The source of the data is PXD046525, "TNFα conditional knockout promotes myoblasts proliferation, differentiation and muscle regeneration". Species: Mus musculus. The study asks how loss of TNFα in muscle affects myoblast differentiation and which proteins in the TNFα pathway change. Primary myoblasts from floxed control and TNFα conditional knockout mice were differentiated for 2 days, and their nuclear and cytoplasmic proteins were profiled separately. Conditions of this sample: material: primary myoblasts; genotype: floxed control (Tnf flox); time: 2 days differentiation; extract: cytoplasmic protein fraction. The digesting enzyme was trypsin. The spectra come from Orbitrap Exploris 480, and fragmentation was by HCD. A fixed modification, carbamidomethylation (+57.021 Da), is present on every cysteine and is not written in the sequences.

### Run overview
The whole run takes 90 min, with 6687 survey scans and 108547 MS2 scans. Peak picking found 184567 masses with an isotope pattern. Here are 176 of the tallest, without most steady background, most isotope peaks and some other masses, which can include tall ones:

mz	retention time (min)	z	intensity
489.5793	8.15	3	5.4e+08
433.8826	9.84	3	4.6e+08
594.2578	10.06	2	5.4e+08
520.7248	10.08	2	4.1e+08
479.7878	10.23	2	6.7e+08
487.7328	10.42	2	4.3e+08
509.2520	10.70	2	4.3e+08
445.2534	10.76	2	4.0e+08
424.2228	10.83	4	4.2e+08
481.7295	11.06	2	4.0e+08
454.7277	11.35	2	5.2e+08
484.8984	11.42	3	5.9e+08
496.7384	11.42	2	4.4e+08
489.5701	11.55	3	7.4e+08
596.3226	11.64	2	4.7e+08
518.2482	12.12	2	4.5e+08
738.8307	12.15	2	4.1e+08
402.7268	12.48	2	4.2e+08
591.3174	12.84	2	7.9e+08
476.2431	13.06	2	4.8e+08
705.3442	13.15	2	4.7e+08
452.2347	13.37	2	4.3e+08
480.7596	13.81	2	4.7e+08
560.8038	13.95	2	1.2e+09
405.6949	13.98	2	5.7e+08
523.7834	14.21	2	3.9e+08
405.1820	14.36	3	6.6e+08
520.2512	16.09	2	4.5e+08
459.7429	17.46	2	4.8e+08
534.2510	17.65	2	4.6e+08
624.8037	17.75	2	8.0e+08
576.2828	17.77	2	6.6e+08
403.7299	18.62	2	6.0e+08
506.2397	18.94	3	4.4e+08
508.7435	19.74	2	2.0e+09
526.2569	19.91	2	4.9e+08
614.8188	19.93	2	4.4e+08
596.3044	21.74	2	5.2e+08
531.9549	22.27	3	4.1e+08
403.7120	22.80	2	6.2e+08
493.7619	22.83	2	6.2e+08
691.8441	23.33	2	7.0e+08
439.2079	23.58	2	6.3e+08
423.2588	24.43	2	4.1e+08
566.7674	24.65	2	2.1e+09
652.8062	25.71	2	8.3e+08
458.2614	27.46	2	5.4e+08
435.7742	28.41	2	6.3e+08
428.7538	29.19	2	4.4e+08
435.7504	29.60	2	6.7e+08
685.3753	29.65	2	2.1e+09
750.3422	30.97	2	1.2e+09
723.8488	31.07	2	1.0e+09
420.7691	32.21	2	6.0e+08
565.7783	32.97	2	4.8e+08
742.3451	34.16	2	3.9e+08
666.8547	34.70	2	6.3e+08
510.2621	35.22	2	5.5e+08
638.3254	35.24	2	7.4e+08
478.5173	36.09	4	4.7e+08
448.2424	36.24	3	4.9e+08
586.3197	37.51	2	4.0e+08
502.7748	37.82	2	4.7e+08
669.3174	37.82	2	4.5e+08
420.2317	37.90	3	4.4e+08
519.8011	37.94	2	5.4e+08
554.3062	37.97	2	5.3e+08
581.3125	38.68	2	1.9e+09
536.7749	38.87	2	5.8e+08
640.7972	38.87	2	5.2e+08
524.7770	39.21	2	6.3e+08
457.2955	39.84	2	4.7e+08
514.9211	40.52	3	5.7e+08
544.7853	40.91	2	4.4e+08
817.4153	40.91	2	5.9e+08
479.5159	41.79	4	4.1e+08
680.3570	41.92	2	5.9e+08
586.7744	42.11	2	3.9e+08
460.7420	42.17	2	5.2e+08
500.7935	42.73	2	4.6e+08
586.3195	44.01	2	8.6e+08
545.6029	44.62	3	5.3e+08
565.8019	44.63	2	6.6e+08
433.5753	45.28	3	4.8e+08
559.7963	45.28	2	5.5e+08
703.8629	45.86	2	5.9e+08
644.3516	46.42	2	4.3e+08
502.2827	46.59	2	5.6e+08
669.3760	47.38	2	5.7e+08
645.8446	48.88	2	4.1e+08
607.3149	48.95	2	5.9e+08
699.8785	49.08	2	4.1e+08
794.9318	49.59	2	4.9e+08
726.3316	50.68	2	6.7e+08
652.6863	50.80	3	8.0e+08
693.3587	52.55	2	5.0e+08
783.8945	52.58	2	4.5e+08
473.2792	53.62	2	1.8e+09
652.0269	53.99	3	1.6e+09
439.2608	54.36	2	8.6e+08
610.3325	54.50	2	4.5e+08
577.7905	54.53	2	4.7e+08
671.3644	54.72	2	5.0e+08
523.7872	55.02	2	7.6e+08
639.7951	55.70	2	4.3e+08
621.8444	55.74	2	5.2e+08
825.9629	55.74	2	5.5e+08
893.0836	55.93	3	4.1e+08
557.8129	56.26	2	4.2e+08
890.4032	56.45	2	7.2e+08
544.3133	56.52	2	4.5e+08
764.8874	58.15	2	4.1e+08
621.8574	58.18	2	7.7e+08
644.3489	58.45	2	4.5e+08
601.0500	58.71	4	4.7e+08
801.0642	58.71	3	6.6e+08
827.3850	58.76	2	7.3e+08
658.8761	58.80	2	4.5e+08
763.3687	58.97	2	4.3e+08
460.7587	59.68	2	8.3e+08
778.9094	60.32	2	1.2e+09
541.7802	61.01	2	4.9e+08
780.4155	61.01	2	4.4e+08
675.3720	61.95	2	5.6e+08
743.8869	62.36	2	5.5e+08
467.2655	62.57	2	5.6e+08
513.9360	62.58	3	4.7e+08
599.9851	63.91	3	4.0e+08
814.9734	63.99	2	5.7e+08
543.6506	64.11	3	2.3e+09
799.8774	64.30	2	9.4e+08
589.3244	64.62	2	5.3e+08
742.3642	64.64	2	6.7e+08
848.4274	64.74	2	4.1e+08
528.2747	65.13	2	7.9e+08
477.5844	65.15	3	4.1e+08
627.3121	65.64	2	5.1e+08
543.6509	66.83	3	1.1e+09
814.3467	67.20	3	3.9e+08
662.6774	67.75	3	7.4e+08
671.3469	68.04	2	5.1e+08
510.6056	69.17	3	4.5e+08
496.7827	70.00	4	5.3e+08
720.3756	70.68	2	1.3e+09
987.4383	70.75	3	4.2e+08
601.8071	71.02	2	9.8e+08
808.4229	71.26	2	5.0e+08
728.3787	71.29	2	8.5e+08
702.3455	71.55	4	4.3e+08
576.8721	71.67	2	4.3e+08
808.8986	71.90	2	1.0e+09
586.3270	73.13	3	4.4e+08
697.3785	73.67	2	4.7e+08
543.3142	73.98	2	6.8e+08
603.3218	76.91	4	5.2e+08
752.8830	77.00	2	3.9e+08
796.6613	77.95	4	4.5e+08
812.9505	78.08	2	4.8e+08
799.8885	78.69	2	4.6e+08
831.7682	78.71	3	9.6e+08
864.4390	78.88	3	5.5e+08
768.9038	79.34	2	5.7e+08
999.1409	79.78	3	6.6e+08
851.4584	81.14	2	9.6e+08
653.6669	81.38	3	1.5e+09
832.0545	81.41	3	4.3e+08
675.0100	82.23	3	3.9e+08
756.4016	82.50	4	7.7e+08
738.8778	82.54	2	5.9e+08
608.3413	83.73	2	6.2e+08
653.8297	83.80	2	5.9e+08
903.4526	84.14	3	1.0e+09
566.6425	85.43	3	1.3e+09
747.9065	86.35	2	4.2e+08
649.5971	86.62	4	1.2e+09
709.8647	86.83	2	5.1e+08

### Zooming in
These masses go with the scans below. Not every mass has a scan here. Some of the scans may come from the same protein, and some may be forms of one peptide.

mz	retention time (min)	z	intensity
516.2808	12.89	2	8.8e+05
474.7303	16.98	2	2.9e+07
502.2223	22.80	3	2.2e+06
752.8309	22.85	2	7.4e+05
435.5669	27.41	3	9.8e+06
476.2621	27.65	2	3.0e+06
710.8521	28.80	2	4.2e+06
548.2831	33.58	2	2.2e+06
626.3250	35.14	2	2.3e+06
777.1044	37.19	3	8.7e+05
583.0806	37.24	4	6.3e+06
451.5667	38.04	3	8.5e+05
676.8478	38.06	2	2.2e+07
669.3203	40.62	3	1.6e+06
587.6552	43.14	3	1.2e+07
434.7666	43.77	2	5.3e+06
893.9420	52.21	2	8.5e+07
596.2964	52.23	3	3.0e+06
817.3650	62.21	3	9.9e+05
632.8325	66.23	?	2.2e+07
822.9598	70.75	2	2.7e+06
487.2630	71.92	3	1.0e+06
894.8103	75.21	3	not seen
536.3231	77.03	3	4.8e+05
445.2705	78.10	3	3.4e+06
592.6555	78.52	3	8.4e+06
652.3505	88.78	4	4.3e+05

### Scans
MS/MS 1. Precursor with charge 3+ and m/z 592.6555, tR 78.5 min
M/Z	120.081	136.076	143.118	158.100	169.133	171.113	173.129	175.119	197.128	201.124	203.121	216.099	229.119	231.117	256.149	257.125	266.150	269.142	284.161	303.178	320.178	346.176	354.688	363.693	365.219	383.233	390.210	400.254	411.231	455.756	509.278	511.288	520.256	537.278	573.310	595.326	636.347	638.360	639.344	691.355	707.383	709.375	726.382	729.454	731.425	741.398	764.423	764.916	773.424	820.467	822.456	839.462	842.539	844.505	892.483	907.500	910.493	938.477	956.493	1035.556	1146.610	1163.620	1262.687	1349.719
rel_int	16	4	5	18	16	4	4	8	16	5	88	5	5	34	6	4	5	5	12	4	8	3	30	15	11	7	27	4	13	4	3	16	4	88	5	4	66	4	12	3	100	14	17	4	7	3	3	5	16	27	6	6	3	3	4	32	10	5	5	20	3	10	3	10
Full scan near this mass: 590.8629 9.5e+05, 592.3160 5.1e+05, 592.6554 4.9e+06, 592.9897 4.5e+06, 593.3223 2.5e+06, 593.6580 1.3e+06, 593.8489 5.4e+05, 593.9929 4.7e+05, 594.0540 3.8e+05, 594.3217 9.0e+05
Suggested sequence: MVPVSVQQSLAVFSQR
Confidence: almost certain
Source protein: Programmed cell death 6-interacting protein (Pdcd6ip, Q9WU78)
Fragment ions: 175.12 y1; 303.18 y2; 390.21 y3; 537.28 y4; 269.14 y4++; 636.35 y5; 707.38 y6; 820.47 y7; 907.50 y8; 1035.56 y9; 1163.62 y10; 1262.69 y11; 1349.72 y12; 773.42 y14++; 231.12 b2; 741.40 b7; 956.49 b9; 520.26 y4-NH3; 509.28 y9-H2O++; 573.31 y10-H2O++; 764.42 y14-H2O++; 764.92 y14-NH3++; 595.33 b6-H2O; 938.48 b9-H2O; 203.12 a2; 143.12 int(AV-CO); 169.13 int(VP-CO); 171.11 int(AV); 173.13 int(SL-CO); 197.13 int(VP); 201.12 int(SL); 216.10 int(QS); 257.13 int(QQ); 266.15 int(PVS-H2O); 284.16 int(PVS); 511.29 int(PVSVQ); 639.34 int(PVSVQQ); 120.08 imm(F)

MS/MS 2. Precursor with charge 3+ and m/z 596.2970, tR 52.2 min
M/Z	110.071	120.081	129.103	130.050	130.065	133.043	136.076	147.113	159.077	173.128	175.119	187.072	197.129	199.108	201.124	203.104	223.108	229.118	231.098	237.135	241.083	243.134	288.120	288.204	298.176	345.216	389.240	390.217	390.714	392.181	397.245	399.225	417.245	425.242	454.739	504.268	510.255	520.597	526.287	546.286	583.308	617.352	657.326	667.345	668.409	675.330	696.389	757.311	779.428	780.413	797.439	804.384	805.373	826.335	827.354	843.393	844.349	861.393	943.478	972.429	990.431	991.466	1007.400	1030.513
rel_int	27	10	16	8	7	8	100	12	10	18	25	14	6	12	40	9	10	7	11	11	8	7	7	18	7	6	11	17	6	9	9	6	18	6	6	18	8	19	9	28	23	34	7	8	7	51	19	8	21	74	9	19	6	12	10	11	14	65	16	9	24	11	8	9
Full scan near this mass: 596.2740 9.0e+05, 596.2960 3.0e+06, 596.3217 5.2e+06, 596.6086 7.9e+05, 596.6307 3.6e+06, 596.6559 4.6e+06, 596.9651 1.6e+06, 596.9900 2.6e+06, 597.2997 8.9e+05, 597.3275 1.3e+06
Suggested sequence: TPVVEGLTEGEEEELR
Confidence: almost certain
Source protein: Tumor protein D54 (Tpd52l2, Q9CYZ2)
Fragment ions: 175.12 y1; 288.20 y2; 417.25 y3; 546.29 y4; 675.33 y5; 861.39 y7; 990.43 y8; 199.11 b2; 298.18 b3; 397.25 b4; 526.29 b5; 583.31 b6; 696.39 b7; 797.44 b8; 657.33 y5-H2O; 972.43 y8-H2O; 779.43 b8-H2O; 288.12 int(TEG); 399.23 int(VEGL); 425.24 int(PVVE)
Looks chimeric with: VHSWSCSYYLDLEK [z=3] - 147.11 y1; 237.14 b2; 389.24 y3; 504.27 y4; 617.35 y5; 757.31 b6; 780.41 y6; 943.48 y7; 1007.40 b8; 1030.51 y8

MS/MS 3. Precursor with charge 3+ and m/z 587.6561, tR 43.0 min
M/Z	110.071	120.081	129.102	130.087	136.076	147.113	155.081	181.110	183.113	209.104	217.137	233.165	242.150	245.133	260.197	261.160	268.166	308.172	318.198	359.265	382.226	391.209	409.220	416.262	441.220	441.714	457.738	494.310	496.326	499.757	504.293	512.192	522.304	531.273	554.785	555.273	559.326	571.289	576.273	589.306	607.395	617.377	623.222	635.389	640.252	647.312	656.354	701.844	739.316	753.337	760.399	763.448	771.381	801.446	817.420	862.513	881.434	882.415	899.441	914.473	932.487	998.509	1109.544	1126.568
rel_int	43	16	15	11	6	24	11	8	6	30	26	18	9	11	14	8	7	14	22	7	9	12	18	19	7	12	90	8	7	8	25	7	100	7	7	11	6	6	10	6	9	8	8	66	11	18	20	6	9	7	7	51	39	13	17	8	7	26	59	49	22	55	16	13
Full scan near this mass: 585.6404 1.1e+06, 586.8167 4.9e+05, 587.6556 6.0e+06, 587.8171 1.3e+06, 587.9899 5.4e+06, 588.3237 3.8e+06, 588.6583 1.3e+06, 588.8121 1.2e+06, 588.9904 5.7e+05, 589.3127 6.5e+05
Suggested sequence: HAVTLLQVQDCHVLK
Confidence: almost certain
Source protein: Large ribosomal subunit protein uL3m (Mrpl3, Q99N95)
Fragment ions: 147.11 y1; 260.20 y2; 359.27 y3; 496.33 y4; 656.35 y5; 771.38 y6; 899.44 y7; 998.51 y8; 499.76 y8++; 1126.57 y9; 209.10 b2; 308.17 b3; 409.22 b4; 522.30 b5; 635.39 b6; 318.20 b6++; 763.45 b7; 382.23 b7++; 862.51 b8; 701.84 b12++; 129.10 y1-H2O; 130.09 y1-NH3; 881.43 y7-H2O; 882.42 y7-NH3; 441.22 y7-H2O++; 441.71 y7-NH3++; 1109.54 y9-NH3; 554.79 y9-H2O++; 555.27 y9-NH3++; 391.21 b4-H2O; 504.29 b5-H2O; 617.38 b6-H2O; 181.11 a2; 494.31 a5; 607.40 a6; 242.15 int(LQ); 512.19 int(DCHV); 110.07 imm(H)

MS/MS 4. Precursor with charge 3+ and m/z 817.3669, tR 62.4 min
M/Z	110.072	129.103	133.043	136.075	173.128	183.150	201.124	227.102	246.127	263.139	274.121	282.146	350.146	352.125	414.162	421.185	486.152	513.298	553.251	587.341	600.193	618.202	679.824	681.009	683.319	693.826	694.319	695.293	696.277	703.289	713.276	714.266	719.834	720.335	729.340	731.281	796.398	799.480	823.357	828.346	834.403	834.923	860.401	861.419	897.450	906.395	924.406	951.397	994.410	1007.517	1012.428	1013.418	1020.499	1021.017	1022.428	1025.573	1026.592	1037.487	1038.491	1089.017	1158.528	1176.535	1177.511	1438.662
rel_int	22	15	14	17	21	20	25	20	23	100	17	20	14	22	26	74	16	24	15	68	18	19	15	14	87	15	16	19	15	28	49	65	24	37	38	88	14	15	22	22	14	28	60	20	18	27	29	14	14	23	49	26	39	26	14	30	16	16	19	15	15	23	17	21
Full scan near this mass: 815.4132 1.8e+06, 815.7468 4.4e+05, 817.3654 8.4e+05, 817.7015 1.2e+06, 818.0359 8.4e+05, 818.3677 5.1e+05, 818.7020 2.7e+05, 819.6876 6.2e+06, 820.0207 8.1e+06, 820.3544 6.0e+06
Suggested sequence: EN[Deamidated]GSDNLPPSPGSGDQTLPDHAPF
Confidence: more likely than not
Source protein: Tumor protein D54 (Tpd52l2, Q9CYZ2), if the peptide is right
Fragment ions: 263.14 y2; 683.32 y6; 796.40 y7; 897.45 y8; 1438.66 y14; 719.83 y14++; 860.40 y17++; 618.20 b6; 731.28 b7; 828.35 b8; 1012.43 b10; 486.15 b5-H2O; 600.19 b6-H2O; 713.28 b7-H2O; 714.27 b7-NH3; 994.41 b10-H2O; 703.29 a7; 282.15 int(PPS); 350.15 int(PDH); 414.16 int(PGSGD); 421.19 int(PDHA); 110.07 imm(H); 720.34 y14++ isotope

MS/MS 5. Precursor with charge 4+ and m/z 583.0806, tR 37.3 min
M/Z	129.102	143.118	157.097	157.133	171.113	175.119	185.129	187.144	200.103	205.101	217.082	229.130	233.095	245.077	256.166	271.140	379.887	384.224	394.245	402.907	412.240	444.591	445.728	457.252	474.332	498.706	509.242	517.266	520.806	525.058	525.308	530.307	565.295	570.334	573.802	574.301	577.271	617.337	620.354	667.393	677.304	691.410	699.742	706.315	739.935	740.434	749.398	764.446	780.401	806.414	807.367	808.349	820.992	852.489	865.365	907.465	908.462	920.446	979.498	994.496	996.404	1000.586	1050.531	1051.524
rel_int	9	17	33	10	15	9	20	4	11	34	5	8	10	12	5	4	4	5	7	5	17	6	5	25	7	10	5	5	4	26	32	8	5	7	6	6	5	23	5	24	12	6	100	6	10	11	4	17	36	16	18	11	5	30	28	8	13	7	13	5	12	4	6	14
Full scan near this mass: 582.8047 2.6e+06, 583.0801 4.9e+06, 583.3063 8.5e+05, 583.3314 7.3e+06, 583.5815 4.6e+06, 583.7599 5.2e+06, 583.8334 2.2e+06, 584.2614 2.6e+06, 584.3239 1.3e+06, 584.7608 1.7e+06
Suggested sequence: TMPPAKPQPPARPPPPVLPANR
Confidence: highly likely
Source protein: Programmed cell death 6-interacting protein (Pdcd6ip, Q9WU78)
Fragment ions: 175.12 y1; 457.25 y4; 229.13 y4++; 570.33 y5; 691.41 y13++; 739.94 y14++; 852.49 y16++; 1000.59 y19++; 667.39 y19+++; 699.74 y20+++; 525.06 y20++++; 233.10 b2; 205.10 a2; 394.25 int(PPAK); 525.31 y20++++ isotope; 740.43 y14++ isotope
Looks chimeric with: LGSTGENFLAR [z=2] - 171.11 b2; 620.35 y5; 749.40 y6; 806.41 y7; 907.47 y8; 994.50 y9; 1051.52 y10

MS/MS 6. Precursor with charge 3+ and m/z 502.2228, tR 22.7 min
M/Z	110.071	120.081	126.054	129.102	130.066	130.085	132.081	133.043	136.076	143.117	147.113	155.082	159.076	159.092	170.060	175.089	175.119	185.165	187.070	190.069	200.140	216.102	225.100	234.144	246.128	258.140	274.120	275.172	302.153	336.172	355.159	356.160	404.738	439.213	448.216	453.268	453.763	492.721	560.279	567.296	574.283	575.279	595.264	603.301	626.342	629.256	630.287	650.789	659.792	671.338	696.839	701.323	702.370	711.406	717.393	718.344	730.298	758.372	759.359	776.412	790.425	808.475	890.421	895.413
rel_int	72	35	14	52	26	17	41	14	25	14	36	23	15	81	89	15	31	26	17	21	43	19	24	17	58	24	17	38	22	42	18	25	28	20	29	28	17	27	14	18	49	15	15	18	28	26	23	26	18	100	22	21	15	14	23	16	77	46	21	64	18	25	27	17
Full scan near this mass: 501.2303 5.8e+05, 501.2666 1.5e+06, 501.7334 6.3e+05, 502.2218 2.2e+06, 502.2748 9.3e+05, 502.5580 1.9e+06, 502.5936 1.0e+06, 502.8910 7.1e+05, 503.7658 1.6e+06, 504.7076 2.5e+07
Suggested sequence: WEYMHSPPENSK
Confidence: almost certain
Source protein: Oxygen-dependent coproporphyrinogen-III oxidase, mitochondrial (Cpox, P36552)
Fragment ions: 147.11 y1; 234.14 y2; 574.28 y5; 671.34 y6; 336.17 y6++; 758.37 y7; 448.22 y8++; 595.26 y10++; 659.79 y11++; 129.10 y1-H2O; 130.09 y1-NH3; 439.21 y8-H2O++; 650.79 y11-H2O++; 110.07 imm(H); 136.08 imm(Y); 159.09 imm(W)

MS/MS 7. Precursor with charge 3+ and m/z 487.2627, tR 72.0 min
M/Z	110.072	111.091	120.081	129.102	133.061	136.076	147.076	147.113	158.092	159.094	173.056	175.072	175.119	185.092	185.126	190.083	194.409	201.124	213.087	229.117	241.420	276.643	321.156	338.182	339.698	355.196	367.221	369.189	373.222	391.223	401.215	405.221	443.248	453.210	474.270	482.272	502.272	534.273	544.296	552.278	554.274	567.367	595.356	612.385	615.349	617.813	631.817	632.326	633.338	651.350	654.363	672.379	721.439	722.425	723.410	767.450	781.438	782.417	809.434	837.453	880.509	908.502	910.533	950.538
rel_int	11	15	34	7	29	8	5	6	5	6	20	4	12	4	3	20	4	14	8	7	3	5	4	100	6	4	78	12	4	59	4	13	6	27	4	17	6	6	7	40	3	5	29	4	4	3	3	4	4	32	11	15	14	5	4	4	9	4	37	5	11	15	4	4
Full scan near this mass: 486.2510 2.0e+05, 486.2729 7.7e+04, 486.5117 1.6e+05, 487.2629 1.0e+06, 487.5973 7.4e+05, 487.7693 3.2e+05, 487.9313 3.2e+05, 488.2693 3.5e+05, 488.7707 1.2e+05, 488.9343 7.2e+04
Suggested sequence: RPDLLT[Dehydrated]MVVDYR
Confidence: highly likely
Source protein: Astrocytic phosphoprotein PEA-15 (Pea15, Q62048)
Fragment ions: 175.12 y1; 338.18 y2; 453.21 y3; 552.28 y4; 276.64 y4++; 651.35 y5; 369.19 b3; 482.27 b4; 595.36 b5; 339.70 b6++; 809.43 b7; 405.22 b7++; 908.50 b8; 158.09 y1-NH3; 321.16 y2-NH3; 534.27 y4-H2O; 633.34 y5-H2O; 781.44 a7; 880.51 a8; 185.09 int(PD-CO); 201.12 int(DL-CO); 213.09 int(PD); 229.12 int(DL); 136.08 imm(Y)

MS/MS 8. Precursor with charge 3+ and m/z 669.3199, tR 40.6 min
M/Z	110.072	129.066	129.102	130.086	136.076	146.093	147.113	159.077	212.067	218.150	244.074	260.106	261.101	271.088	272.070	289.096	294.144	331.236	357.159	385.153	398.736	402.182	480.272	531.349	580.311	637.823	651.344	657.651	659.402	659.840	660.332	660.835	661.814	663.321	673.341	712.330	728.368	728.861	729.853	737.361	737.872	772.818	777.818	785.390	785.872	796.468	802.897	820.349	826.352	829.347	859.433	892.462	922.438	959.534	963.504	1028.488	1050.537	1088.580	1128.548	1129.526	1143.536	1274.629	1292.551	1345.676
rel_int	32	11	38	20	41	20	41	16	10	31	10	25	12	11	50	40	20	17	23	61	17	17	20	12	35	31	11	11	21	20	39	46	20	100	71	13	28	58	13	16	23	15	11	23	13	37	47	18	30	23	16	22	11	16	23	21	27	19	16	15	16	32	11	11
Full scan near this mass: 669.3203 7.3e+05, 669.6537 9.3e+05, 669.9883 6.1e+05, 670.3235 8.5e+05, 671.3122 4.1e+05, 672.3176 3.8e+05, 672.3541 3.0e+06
Suggested sequence: QCIMQAN[Deamidated]AEYHQSILAK
Confidence: almost certain
Source protein: Programmed cell death 6-interacting protein (Pdcd6ip, Q9WU78)
Fragment ions: 147.11 y1; 218.15 y2; 331.24 y3; 531.35 y5; 659.40 y6; 796.47 y7; 398.74 y7++; 959.53 y8; 480.27 y8++; 1088.58 y9; 580.31 y10++; 1274.63 y11; 637.82 y11++; 1345.68 y12; 673.34 y12++; 737.36 y13++; 802.90 y14++; 859.43 y15++; 289.10 b2; 402.18 b3; 129.10 y1-H2O; 130.09 y1-NH3; 728.37 y13-H2O++; 728.86 y13-NH3++; 271.09 b2-H2O; 272.07 b2-NH3; 385.15 b3-NH3; 829.35 b7-H2O; 772.82 b13-H2O++; 261.10 a2; 663.32 precursor-H2O+++; 260.11 int(MQ); 110.07 imm(H); 136.08 imm(Y)

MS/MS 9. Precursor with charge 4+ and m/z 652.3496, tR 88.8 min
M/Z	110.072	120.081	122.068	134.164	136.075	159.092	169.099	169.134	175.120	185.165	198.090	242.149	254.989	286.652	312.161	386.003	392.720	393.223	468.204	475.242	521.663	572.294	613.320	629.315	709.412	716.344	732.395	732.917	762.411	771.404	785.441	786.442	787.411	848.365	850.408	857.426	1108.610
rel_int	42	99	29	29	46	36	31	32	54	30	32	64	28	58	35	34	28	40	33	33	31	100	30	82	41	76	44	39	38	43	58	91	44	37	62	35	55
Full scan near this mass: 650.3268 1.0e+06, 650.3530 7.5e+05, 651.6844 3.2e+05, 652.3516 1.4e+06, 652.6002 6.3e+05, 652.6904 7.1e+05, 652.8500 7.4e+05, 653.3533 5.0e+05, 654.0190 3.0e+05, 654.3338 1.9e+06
Suggested sequence: LQQGVSTTVAHLLDLVGSASGPGGWR
Confidence: highly likely
Source protein: Breast cancer anti-estrogen resistance protein 1 (Bcar1, Q61140)
Fragment ions: 175.12 y1; 475.24 y4; 572.29 y5; 286.65 y5++; 629.32 y6; 716.34 y7; 242.15 b2; 613.32 b6; 732.40 b14++; 110.07 imm(H); 159.09 imm(W)

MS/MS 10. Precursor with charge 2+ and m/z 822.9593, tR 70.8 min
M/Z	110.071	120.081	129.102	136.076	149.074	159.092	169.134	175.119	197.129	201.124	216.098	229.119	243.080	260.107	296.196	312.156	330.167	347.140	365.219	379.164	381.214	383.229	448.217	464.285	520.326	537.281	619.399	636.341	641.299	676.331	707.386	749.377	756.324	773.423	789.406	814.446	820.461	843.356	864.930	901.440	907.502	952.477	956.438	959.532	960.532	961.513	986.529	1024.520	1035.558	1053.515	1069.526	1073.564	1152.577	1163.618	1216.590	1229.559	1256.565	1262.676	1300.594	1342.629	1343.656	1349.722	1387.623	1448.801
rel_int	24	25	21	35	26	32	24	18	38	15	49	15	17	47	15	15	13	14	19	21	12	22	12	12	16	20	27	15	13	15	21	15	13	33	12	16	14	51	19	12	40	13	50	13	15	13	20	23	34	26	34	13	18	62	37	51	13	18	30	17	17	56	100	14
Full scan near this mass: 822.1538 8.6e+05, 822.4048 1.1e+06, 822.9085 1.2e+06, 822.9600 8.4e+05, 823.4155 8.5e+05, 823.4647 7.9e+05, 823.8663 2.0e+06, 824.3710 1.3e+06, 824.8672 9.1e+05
Against scan 1, this peptide measures about 131.04 Da lighter. Recurring here: that scan's y6, y7, y8, y9, y10, y11, y12 and y14++.
Suggested sequence: VPVSVQQSLAVFSQR
Confidence: almost certain
Source protein: Programmed cell death 6-interacting protein (Pdcd6ip, Q9WU78)
Fragment ions: 175.12 y1; 537.28 y4; 636.34 y5; 707.39 y6; 820.46 y7; 907.50 y8; 1035.56 y9; 1163.62 y10; 1262.68 y11; 1349.72 y12; 1448.80 y13; 773.42 y14++; 197.13 b2; 296.20 b3; 383.23 b4; 365.22 b4-H2O; 464.29 b5-H2O; 169.13 a2; 814.45 precursor-NH3++; 120.08 imm(F)

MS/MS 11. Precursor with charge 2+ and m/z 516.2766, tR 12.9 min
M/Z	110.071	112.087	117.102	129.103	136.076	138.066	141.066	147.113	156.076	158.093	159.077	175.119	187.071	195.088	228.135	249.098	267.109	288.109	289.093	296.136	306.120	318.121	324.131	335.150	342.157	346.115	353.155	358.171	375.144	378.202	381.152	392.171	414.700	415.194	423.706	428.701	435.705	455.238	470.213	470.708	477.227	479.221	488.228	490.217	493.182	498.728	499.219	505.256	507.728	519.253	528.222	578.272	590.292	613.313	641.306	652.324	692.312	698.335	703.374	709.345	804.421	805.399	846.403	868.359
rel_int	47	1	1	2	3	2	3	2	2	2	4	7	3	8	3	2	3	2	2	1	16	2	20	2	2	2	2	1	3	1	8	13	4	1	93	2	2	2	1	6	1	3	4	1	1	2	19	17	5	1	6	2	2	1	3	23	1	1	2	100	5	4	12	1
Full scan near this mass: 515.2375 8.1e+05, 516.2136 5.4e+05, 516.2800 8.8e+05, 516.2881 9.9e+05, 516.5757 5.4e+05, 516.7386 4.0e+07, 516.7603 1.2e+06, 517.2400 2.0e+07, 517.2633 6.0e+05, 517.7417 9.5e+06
Suggested sequence: AALRDLGCR
Confidence: more likely than not
Fragment ions: 175.12 y1; 335.15 y2; 392.17 y3; 505.26 y4; 158.09 y1-NH3; 318.12 y2-NH3; 375.14 y3-NH3; 488.23 y4-NH3; 112.09 imm(R-NH3)

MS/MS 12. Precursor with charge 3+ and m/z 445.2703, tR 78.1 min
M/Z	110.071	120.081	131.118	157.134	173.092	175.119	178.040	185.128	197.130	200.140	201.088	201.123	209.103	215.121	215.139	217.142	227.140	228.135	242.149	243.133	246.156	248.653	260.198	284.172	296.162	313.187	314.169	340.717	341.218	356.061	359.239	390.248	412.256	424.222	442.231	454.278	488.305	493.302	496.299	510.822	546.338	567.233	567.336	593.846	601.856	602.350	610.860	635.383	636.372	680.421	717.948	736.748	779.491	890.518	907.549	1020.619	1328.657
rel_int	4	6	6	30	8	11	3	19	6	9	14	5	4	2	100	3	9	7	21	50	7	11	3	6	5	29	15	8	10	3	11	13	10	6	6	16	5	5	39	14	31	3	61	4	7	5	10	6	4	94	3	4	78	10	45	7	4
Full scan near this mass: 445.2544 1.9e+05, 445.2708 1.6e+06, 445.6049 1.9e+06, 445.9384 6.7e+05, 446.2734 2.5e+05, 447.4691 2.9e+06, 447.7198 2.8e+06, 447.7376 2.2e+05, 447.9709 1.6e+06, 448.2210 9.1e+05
Suggested sequence: LEALQVLAHLAR
Confidence: almost certain
Source protein: HEAT repeat-containing protein 6 (Heatr6, Q6P1G0)
Fragment ions: 175.12 y1; 246.16 y2; 359.24 y3; 496.30 y4; 248.65 y4++; 567.34 y5; 284.17 y5++; 680.42 y6; 340.72 y6++; 779.49 y7; 390.25 y7++; 907.55 y8; 454.28 y8++; 510.82 y9++; 546.34 y10++; 610.86 y11++; 243.13 b2; 314.17 b3; 890.52 y8-NH3; 601.86 y11-H2O++; 602.35 y11-NH3++; 296.16 b3-H2O; 636.37 b6-H2O; 215.14 a2; 157.13 int(AL-CO); 173.09 int(EA-CO); 185.13 int(AL); 200.14 int(QV-CO); 201.09 int(EA); 209.10 int(AH); 228.14 int(QV); 242.15 int(LQ); 313.19 int(ALQ); 341.22 int(LQV); 412.26 int(ALQV); 442.23 int(EALQ); 110.07 imm(H)

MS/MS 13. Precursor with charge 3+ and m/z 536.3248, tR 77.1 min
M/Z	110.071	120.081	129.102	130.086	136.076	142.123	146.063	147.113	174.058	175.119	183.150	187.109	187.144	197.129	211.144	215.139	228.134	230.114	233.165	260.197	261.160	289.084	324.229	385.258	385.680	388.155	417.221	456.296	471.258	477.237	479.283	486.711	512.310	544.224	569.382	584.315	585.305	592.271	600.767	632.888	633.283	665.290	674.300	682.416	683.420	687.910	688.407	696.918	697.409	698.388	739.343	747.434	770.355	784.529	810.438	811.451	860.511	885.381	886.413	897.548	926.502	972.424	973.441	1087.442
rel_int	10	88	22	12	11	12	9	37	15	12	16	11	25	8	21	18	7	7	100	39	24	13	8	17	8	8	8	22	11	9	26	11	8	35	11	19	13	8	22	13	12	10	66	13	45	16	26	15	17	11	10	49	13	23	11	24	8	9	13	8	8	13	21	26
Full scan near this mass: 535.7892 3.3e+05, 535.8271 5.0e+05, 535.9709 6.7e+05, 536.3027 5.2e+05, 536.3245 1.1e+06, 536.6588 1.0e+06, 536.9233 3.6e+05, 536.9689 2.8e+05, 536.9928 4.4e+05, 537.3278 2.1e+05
Suggested sequence: LTQTEHLGALLAVLK
Confidence: highly likely
Source protein: HEAT repeat-containing protein 6 (Heatr6, Q6P1G0)
Fragment ions: 147.11 y1; 260.20 y2; 784.53 y8; 632.89 y12++; 696.92 y13++; 747.43 y14++; 215.14 b2; 129.10 y1-H2O; 130.09 y1-NH3; 687.91 y13-H2O++; 688.41 y13-NH3++; 197.13 b2-H2O; 187.14 a2; 110.07 imm(H)

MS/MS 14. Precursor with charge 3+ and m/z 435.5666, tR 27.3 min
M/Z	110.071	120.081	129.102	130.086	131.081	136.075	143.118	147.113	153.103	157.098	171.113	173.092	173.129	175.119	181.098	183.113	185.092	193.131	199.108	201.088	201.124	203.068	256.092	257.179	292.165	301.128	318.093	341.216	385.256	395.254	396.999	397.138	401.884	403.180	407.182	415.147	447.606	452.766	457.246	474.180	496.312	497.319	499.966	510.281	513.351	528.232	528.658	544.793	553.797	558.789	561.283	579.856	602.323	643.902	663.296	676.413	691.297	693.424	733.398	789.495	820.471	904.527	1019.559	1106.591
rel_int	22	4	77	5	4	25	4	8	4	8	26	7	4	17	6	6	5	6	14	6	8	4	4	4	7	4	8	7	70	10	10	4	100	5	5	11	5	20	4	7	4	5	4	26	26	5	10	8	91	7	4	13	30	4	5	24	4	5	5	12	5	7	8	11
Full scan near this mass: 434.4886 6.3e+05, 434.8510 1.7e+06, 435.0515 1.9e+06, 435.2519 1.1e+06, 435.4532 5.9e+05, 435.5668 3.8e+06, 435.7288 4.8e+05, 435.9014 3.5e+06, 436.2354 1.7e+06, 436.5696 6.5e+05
Suggested sequence: TPSN[Deamidated]DLYKPLR
Confidence: almost certain
Source protein: Programmed cell death 6-interacting protein (Pdcd6ip, Q9WU78)
Fragment ions: 175.12 y1; 385.26 y3; 193.13 y3++; 513.35 y4; 257.18 y4++; 676.41 y5; 789.50 y6; 395.25 y6++; 904.53 y7; 452.77 y7++; 1019.56 y8; 510.28 y8++; 1106.59 y9; 553.80 y9++; 602.32 y10++; 401.88 y10+++; 199.11 b2; 544.79 y9-H2O++; 181.10 b2-H2O; 171.11 a2; 157.10 int(PS-CO); 185.09 int(PS); 203.07 int(SN[Deamidated]); 292.17 int(YK); 318.09 int(SN[Deamidated]D); 415.15 int(PSN[Deamidated]D); 528.23 int(PSN[Deamidated]DL); 691.30 int(PSN[Deamidated]DLY); 136.08 imm(Y)

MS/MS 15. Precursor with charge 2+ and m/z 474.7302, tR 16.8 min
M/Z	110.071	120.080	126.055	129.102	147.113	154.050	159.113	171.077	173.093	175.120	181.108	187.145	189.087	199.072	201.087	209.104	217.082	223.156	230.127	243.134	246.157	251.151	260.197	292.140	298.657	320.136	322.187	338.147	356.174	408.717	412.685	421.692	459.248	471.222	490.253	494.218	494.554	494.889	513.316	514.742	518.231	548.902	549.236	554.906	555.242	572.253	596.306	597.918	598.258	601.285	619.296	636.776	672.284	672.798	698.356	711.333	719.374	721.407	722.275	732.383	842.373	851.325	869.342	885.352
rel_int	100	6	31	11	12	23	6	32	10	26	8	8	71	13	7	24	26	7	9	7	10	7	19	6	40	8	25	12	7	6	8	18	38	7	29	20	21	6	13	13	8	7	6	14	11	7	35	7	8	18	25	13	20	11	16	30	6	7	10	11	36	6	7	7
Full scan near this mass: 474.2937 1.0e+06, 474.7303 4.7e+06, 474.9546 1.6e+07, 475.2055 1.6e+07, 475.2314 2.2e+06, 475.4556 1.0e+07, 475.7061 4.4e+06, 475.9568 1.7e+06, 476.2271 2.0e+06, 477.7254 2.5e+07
Suggested sequence: ESLEN[Deamidated]DLK
Confidence: highly likely
Source protein: Programmed cell death 6-interacting protein (Pdcd6ip, Q9WU78)
Fragment ions: 147.11 y1; 260.20 y2; 490.25 y4; 619.30 y5; 732.38 y6; 217.08 b2; 129.10 y1-H2O; 601.29 y5-H2O; 199.07 b2-H2O; 189.09 a2

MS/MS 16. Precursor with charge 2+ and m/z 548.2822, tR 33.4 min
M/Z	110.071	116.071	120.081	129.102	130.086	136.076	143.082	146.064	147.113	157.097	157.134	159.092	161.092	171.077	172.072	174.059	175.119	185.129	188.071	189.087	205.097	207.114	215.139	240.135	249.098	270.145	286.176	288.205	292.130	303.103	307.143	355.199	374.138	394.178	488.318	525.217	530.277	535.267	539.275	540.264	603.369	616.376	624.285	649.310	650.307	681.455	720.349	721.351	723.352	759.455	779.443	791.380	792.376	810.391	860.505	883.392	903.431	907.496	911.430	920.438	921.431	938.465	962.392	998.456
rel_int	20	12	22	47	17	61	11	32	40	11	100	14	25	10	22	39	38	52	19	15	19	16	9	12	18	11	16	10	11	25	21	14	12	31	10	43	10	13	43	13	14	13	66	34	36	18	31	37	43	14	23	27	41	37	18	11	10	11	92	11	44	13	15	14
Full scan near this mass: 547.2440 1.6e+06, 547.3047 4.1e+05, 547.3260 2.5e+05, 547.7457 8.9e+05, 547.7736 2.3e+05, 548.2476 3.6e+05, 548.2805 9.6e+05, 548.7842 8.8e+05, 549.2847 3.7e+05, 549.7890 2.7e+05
Suggested sequence: ALTSVVMSCK
Confidence: almost certain
Source protein: HEAT repeat-containing protein 6 (Heatr6, Q6P1G0)
Fragment ions: 147.11 y1; 307.14 y2; 394.18 y3; 525.22 y4; 624.29 y5; 723.35 y6; 810.39 y7; 911.43 y8; 185.13 b2; 286.18 b3; 129.10 y1-H2O; 130.09 y1-NH3; 792.38 y7-H2O; 355.20 b4-H2O; 157.13 a2; 539.28 precursor-H2O++; 161.09 int(TS-CO); 171.08 int(TS-H2O); 189.09 int(TS); 215.14 int(LT)

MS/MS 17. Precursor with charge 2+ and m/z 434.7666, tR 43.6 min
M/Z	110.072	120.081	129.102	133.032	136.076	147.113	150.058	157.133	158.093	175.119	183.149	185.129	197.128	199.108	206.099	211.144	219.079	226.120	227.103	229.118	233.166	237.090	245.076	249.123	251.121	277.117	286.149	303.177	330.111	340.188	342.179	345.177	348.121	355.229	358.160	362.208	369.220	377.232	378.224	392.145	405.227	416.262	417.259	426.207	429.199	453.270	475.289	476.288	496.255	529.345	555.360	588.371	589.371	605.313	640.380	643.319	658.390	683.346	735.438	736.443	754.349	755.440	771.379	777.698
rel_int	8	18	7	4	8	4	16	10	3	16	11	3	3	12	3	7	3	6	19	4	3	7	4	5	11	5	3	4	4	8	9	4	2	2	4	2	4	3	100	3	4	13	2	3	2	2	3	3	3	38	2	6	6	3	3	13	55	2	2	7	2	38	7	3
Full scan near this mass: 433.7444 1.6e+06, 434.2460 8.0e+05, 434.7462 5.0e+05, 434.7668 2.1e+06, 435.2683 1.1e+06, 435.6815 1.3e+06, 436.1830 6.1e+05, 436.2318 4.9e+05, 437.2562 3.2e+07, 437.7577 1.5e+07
Suggested sequence: LPELLQR
Confidence: almost certain
Source protein: Programmed cell death 6-interacting protein (Pdcd6ip, Q9WU78)
Fragment ions: 175.12 y1; 303.18 y2; 416.26 y3; 529.35 y4; 658.39 y5; 755.44 y6; 378.22 y6++; 211.14 b2; 340.19 b3; 453.27 b4; 158.09 y1-NH3; 286.15 y2-NH3; 640.38 y5-H2O; 369.22 y6-H2O++; 183.15 a2; 199.11 int(PE-CO); 227.10 int(PE)

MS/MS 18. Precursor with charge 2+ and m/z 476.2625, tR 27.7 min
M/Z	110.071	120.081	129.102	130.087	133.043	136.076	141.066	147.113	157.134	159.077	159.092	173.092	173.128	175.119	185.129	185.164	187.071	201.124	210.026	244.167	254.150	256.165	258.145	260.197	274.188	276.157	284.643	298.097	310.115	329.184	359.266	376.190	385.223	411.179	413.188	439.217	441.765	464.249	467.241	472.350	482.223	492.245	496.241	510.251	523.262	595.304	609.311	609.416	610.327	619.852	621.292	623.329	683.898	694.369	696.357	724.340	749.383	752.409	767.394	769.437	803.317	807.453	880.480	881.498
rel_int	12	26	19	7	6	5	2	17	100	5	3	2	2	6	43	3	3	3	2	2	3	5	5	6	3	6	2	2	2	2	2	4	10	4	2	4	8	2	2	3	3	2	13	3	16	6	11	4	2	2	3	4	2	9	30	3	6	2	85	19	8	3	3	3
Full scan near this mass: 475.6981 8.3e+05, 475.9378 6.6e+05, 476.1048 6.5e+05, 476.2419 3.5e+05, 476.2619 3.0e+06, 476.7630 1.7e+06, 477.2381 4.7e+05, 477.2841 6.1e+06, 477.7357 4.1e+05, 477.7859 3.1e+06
Suggested sequence: ALASLGYEK
Confidence: almost certain
Source protein: Programmed cell death 6-interacting protein (Pdcd6ip, Q9WU78)
Fragment ions: 147.11 y1; 276.16 y2; 439.22 y3; 496.24 y4; 696.36 y6; 767.39 y7; 880.48 y8; 185.13 b2; 256.17 b3; 129.10 y1-H2O; 130.09 y1-NH3; 258.15 y2-H2O; 749.38 y7-H2O; 157.13 a2; 141.07 int(AS-H2O); 159.08 int(AS); 173.13 int(SL-CO); 201.12 int(SL); 329.18 int(ASLG); 136.08 imm(Y)

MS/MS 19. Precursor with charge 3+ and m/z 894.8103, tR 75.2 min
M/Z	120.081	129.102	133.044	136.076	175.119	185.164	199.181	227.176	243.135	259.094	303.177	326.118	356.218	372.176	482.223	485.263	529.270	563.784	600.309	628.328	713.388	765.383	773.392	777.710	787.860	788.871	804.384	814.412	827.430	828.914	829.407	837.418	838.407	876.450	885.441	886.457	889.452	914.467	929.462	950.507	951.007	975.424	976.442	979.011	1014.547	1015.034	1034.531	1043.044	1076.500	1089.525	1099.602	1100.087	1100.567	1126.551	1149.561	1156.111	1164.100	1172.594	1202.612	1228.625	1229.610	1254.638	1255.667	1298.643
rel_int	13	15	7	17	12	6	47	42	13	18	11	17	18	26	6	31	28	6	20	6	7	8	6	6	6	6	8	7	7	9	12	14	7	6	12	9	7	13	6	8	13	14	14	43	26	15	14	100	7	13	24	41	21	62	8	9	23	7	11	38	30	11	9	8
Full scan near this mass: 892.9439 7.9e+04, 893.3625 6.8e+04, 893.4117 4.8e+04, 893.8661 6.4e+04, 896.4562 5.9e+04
Suggested sequence: LLEELGAGLIQQYKPDSNIAPEQR
Confidence: almost certain
Source protein: HEAT repeat-containing protein 6 (Heatr6, Q6P1G0)
Fragment ions: 175.12 y1; 303.18 y2; 529.27 y4; 600.31 y5; 713.39 y6; 827.43 y7; 914.47 y8; 1126.55 y10; 563.78 y10++; 1254.64 y11; 773.39 y13++; 837.42 y14++; 950.51 y16++; 979.01 y17++; 1014.55 y18++; 1043.04 y19++; 1099.60 y20++; 1164.10 y21++; 1228.63 y22++; 227.18 b2; 356.22 b3; 485.26 b4; 828.91 y14-NH3++; 885.44 y15-NH3++; 1034.53 y19-NH3++; 876.45 b16-NH3++; 199.18 a2; 243.14 int(LE); 259.09 int(EE); 372.18 int(LEE); 136.08 imm(Y); 951.01 y16++ isotope

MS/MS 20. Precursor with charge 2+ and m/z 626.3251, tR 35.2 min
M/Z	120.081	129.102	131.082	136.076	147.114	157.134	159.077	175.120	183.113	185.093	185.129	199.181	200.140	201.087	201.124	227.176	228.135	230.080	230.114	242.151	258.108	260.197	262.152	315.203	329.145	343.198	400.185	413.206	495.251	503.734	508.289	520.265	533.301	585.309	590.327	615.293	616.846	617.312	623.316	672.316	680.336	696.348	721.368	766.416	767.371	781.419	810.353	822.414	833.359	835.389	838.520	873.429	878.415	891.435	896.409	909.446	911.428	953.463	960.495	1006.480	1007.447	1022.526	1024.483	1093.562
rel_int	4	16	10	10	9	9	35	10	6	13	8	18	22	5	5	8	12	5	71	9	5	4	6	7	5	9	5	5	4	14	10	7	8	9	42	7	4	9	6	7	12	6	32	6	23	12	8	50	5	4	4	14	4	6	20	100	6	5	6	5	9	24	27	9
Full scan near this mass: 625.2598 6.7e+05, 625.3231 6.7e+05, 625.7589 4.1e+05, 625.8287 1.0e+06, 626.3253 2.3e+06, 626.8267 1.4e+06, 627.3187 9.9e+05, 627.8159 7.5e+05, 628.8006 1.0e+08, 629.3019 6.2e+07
Suggested sequence: SAALSTMGSAISR
Confidence: almost certain
Source protein: Tumor protein D54 (Tpd52l2, Q9CYZ2)
Fragment ions: 175.12 y1; 262.15 y2; 533.30 y5; 590.33 y6; 721.37 y7; 822.41 y8; 909.45 y9; 1022.53 y10; 1093.56 y11; 159.08 b2; 230.11 b3; 343.20 b4; 891.44 y9-H2O; 131.08 a2; 315.20 a4; 617.31 precursor-H2O++; 157.13 int(AL-CO); 183.11 int(LS-H2O); 185.13 int(AL); 201.12 int(LS)

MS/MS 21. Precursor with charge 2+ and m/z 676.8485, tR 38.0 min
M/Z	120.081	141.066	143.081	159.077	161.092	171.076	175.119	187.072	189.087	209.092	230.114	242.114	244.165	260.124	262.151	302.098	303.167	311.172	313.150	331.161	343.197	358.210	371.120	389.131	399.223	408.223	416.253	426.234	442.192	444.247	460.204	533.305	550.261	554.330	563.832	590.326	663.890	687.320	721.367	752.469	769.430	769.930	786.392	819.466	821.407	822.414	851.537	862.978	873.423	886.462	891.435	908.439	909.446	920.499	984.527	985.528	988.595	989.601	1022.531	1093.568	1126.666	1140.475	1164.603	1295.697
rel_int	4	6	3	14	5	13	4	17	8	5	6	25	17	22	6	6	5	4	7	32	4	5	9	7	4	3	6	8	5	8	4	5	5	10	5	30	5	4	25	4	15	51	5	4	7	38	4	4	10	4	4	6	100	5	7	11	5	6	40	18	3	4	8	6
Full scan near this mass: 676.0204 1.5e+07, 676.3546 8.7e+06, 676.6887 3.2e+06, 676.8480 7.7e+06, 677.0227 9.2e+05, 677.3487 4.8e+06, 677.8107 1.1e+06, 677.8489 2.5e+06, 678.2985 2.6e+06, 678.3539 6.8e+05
Compared with scan 20, this peptide measures about 101.05 Da heavier. Shared peaks include scan 20's y2, y5, y6, y7, y8, y9, y10 and y11. Shifted by that mass: scan 20's b2 to 260.12 (b3 here), b3 to 331.16 (b4 here), b4 to 444.25 (b5 here).
Suggested sequence: TSAALSTMGSAISR
Confidence: almost certain
Source protein: Tumor protein D54 (Tpd52l2, Q9CYZ2)
Fragment ions: 175.12 y1; 262.15 y2; 533.31 y5; 590.33 y6; 721.37 y7; 822.41 y8; 909.45 y9; 1022.53 y10; 1093.57 y11; 1164.60 y12; 189.09 b2; 260.12 b3; 331.16 b4; 444.25 b5; 358.21 y3-NH3; 891.44 y9-H2O; 171.08 b2-H2O; 242.11 b3-H2O; 313.15 b4-H2O; 426.23 b5-H2O; 161.09 a2; 303.17 a4; 416.25 a5; 141.07 int(SA-H2O); 143.08 int(AA); 159.08 int(SA); 230.11 int(SAA); 343.20 int(SAAL)
Looks chimeric with: GEDSVPDTVHHVVVPVNPK [z=3] - 187.07 b2; 244.17 y2; 302.10 b3; 389.13 b4; 554.33 y5; 752.47 y7; 851.54 y8; 988.60 y9

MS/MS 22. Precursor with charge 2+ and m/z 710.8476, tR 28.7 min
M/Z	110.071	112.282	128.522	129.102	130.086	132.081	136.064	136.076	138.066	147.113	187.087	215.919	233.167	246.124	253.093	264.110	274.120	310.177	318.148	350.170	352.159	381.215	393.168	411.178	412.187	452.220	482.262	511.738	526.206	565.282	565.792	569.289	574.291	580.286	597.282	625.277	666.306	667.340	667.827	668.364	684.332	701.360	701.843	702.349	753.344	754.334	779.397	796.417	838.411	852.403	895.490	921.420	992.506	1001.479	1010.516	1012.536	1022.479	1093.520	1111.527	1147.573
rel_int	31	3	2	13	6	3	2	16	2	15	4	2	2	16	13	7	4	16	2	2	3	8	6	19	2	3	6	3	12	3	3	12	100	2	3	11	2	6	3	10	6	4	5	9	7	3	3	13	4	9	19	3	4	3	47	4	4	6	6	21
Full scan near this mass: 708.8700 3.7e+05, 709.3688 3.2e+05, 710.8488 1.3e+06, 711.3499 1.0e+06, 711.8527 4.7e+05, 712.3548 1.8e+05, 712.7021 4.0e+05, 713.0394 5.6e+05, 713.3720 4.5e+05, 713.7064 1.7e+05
Suggested sequence: SWHDVQVSTAYK
Confidence: almost certain
Source protein: a variant or close relative of Tumor protein D54 (Tpd52l2, Q9CYZ2)
Fragment ions: 147.11 y1; 310.18 y2; 381.22 y3; 482.26 y4; 569.29 y5; 668.36 y6; 796.42 y7; 895.49 y8; 1010.52 y9; 1147.57 y10; 574.29 y10++; 667.34 y11++; 274.12 b2; 411.18 b3; 526.21 b4; 625.28 b5; 852.40 b7; 1111.53 b10; 129.10 y1-H2O; 130.09 y1-NH3; 779.40 y7-NH3; 992.51 y9-H2O; 565.28 y10-H2O++; 393.17 b3-H2O; 921.42 b8-H2O; 1022.48 b9-H2O; 511.74 b9-H2O++; 1093.52 b10-H2O; 246.12 a2; 597.28 a5; 701.84 precursor-H2O++; 253.09 int(HD); 352.16 int(HDV); 110.07 imm(H); 136.08 imm(Y)

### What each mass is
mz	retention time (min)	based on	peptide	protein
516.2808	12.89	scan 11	AALRDLGCR (uncertain)	-
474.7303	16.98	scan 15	ESLEN[Deamidated]DLK	Pdcd6ip
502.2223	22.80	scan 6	WEYMHSPPENSK	Cpox
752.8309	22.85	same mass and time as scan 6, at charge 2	WEYMHSPPENSK	Cpox
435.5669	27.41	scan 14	TPSN[Deamidated]DLYKPLR	Pdcd6ip
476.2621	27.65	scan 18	ALASLGYEK	Pdcd6ip
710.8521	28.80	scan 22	SWHDVQVSTAYK	a variant or close relative of Tpd52l2
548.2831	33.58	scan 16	ALTSVVMSCK	Heatr6
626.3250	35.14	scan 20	SAALSTMGSAISR	Tpd52l2
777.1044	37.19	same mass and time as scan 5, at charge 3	TMPPAKPQPPARPPPPVLPANR	Pdcd6ip
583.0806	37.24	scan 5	TMPPAKPQPPARPPPPVLPANR	Pdcd6ip
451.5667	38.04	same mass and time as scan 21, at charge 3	TSAALSTMGSAISR	Tpd52l2
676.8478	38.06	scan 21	TSAALSTMGSAISR	Tpd52l2
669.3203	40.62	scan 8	QCIMQAN[Deamidated]AEYHQSILAK	Pdcd6ip
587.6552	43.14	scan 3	HAVTLLQVQDCHVLK	Mrpl3
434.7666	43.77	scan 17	LPELLQR	Pdcd6ip
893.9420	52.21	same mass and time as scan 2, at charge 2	TPVVEGLTEGEEEELR	Tpd52l2
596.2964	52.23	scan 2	TPVVEGLTEGEEEELR	Tpd52l2
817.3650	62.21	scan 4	EN[Deamidated]GSDNLPPSPGSGDQTLPDHAPF (uncertain)	Tpd52l2, if the peptide is right
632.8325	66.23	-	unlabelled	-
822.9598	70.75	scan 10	VPVSVQQSLAVFSQR	Pdcd6ip
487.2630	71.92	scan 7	RPDLLT[Dehydrated]MVVDYR	Pea15
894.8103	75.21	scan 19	LLEELGAGLIQQYKPDSNIAPEQR	Heatr6
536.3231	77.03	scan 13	LTQTEHLGALLAVLK	Heatr6
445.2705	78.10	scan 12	LEALQVLAHLAR	Heatr6
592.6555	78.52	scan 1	MVPVSVQQSLAVFSQR	Pdcd6ip
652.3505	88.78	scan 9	LQQGVSTTVAHLLDLVGSASGPGGWR	Bcar1

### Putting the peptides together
- Scans 1, 5, 8, 10, 14, 15, 17 and 18: 8 peptides of Programmed cell death 6-interacting protein (Pdcd6ip, Q9WU78). These scans cover residues 112-120, 249-265, 358-373, 440-446, 479-489, 567-574 and 746-767 of its 869 residues.
- Scans 2, 20, 21 and 22: 4 peptides of Tumor protein D54 (Tpd52l2, Q9CYZ2) or of its close relatives. Scan 4 may belong here too.
- Scans 12, 13, 16 and 19: 4 peptides of HEAT repeat-containing protein 6 (Heatr6, Q6P1G0). These scans cover residues 253-267, 692-703, 738-761 and 1006-1015 of its 1184 residues.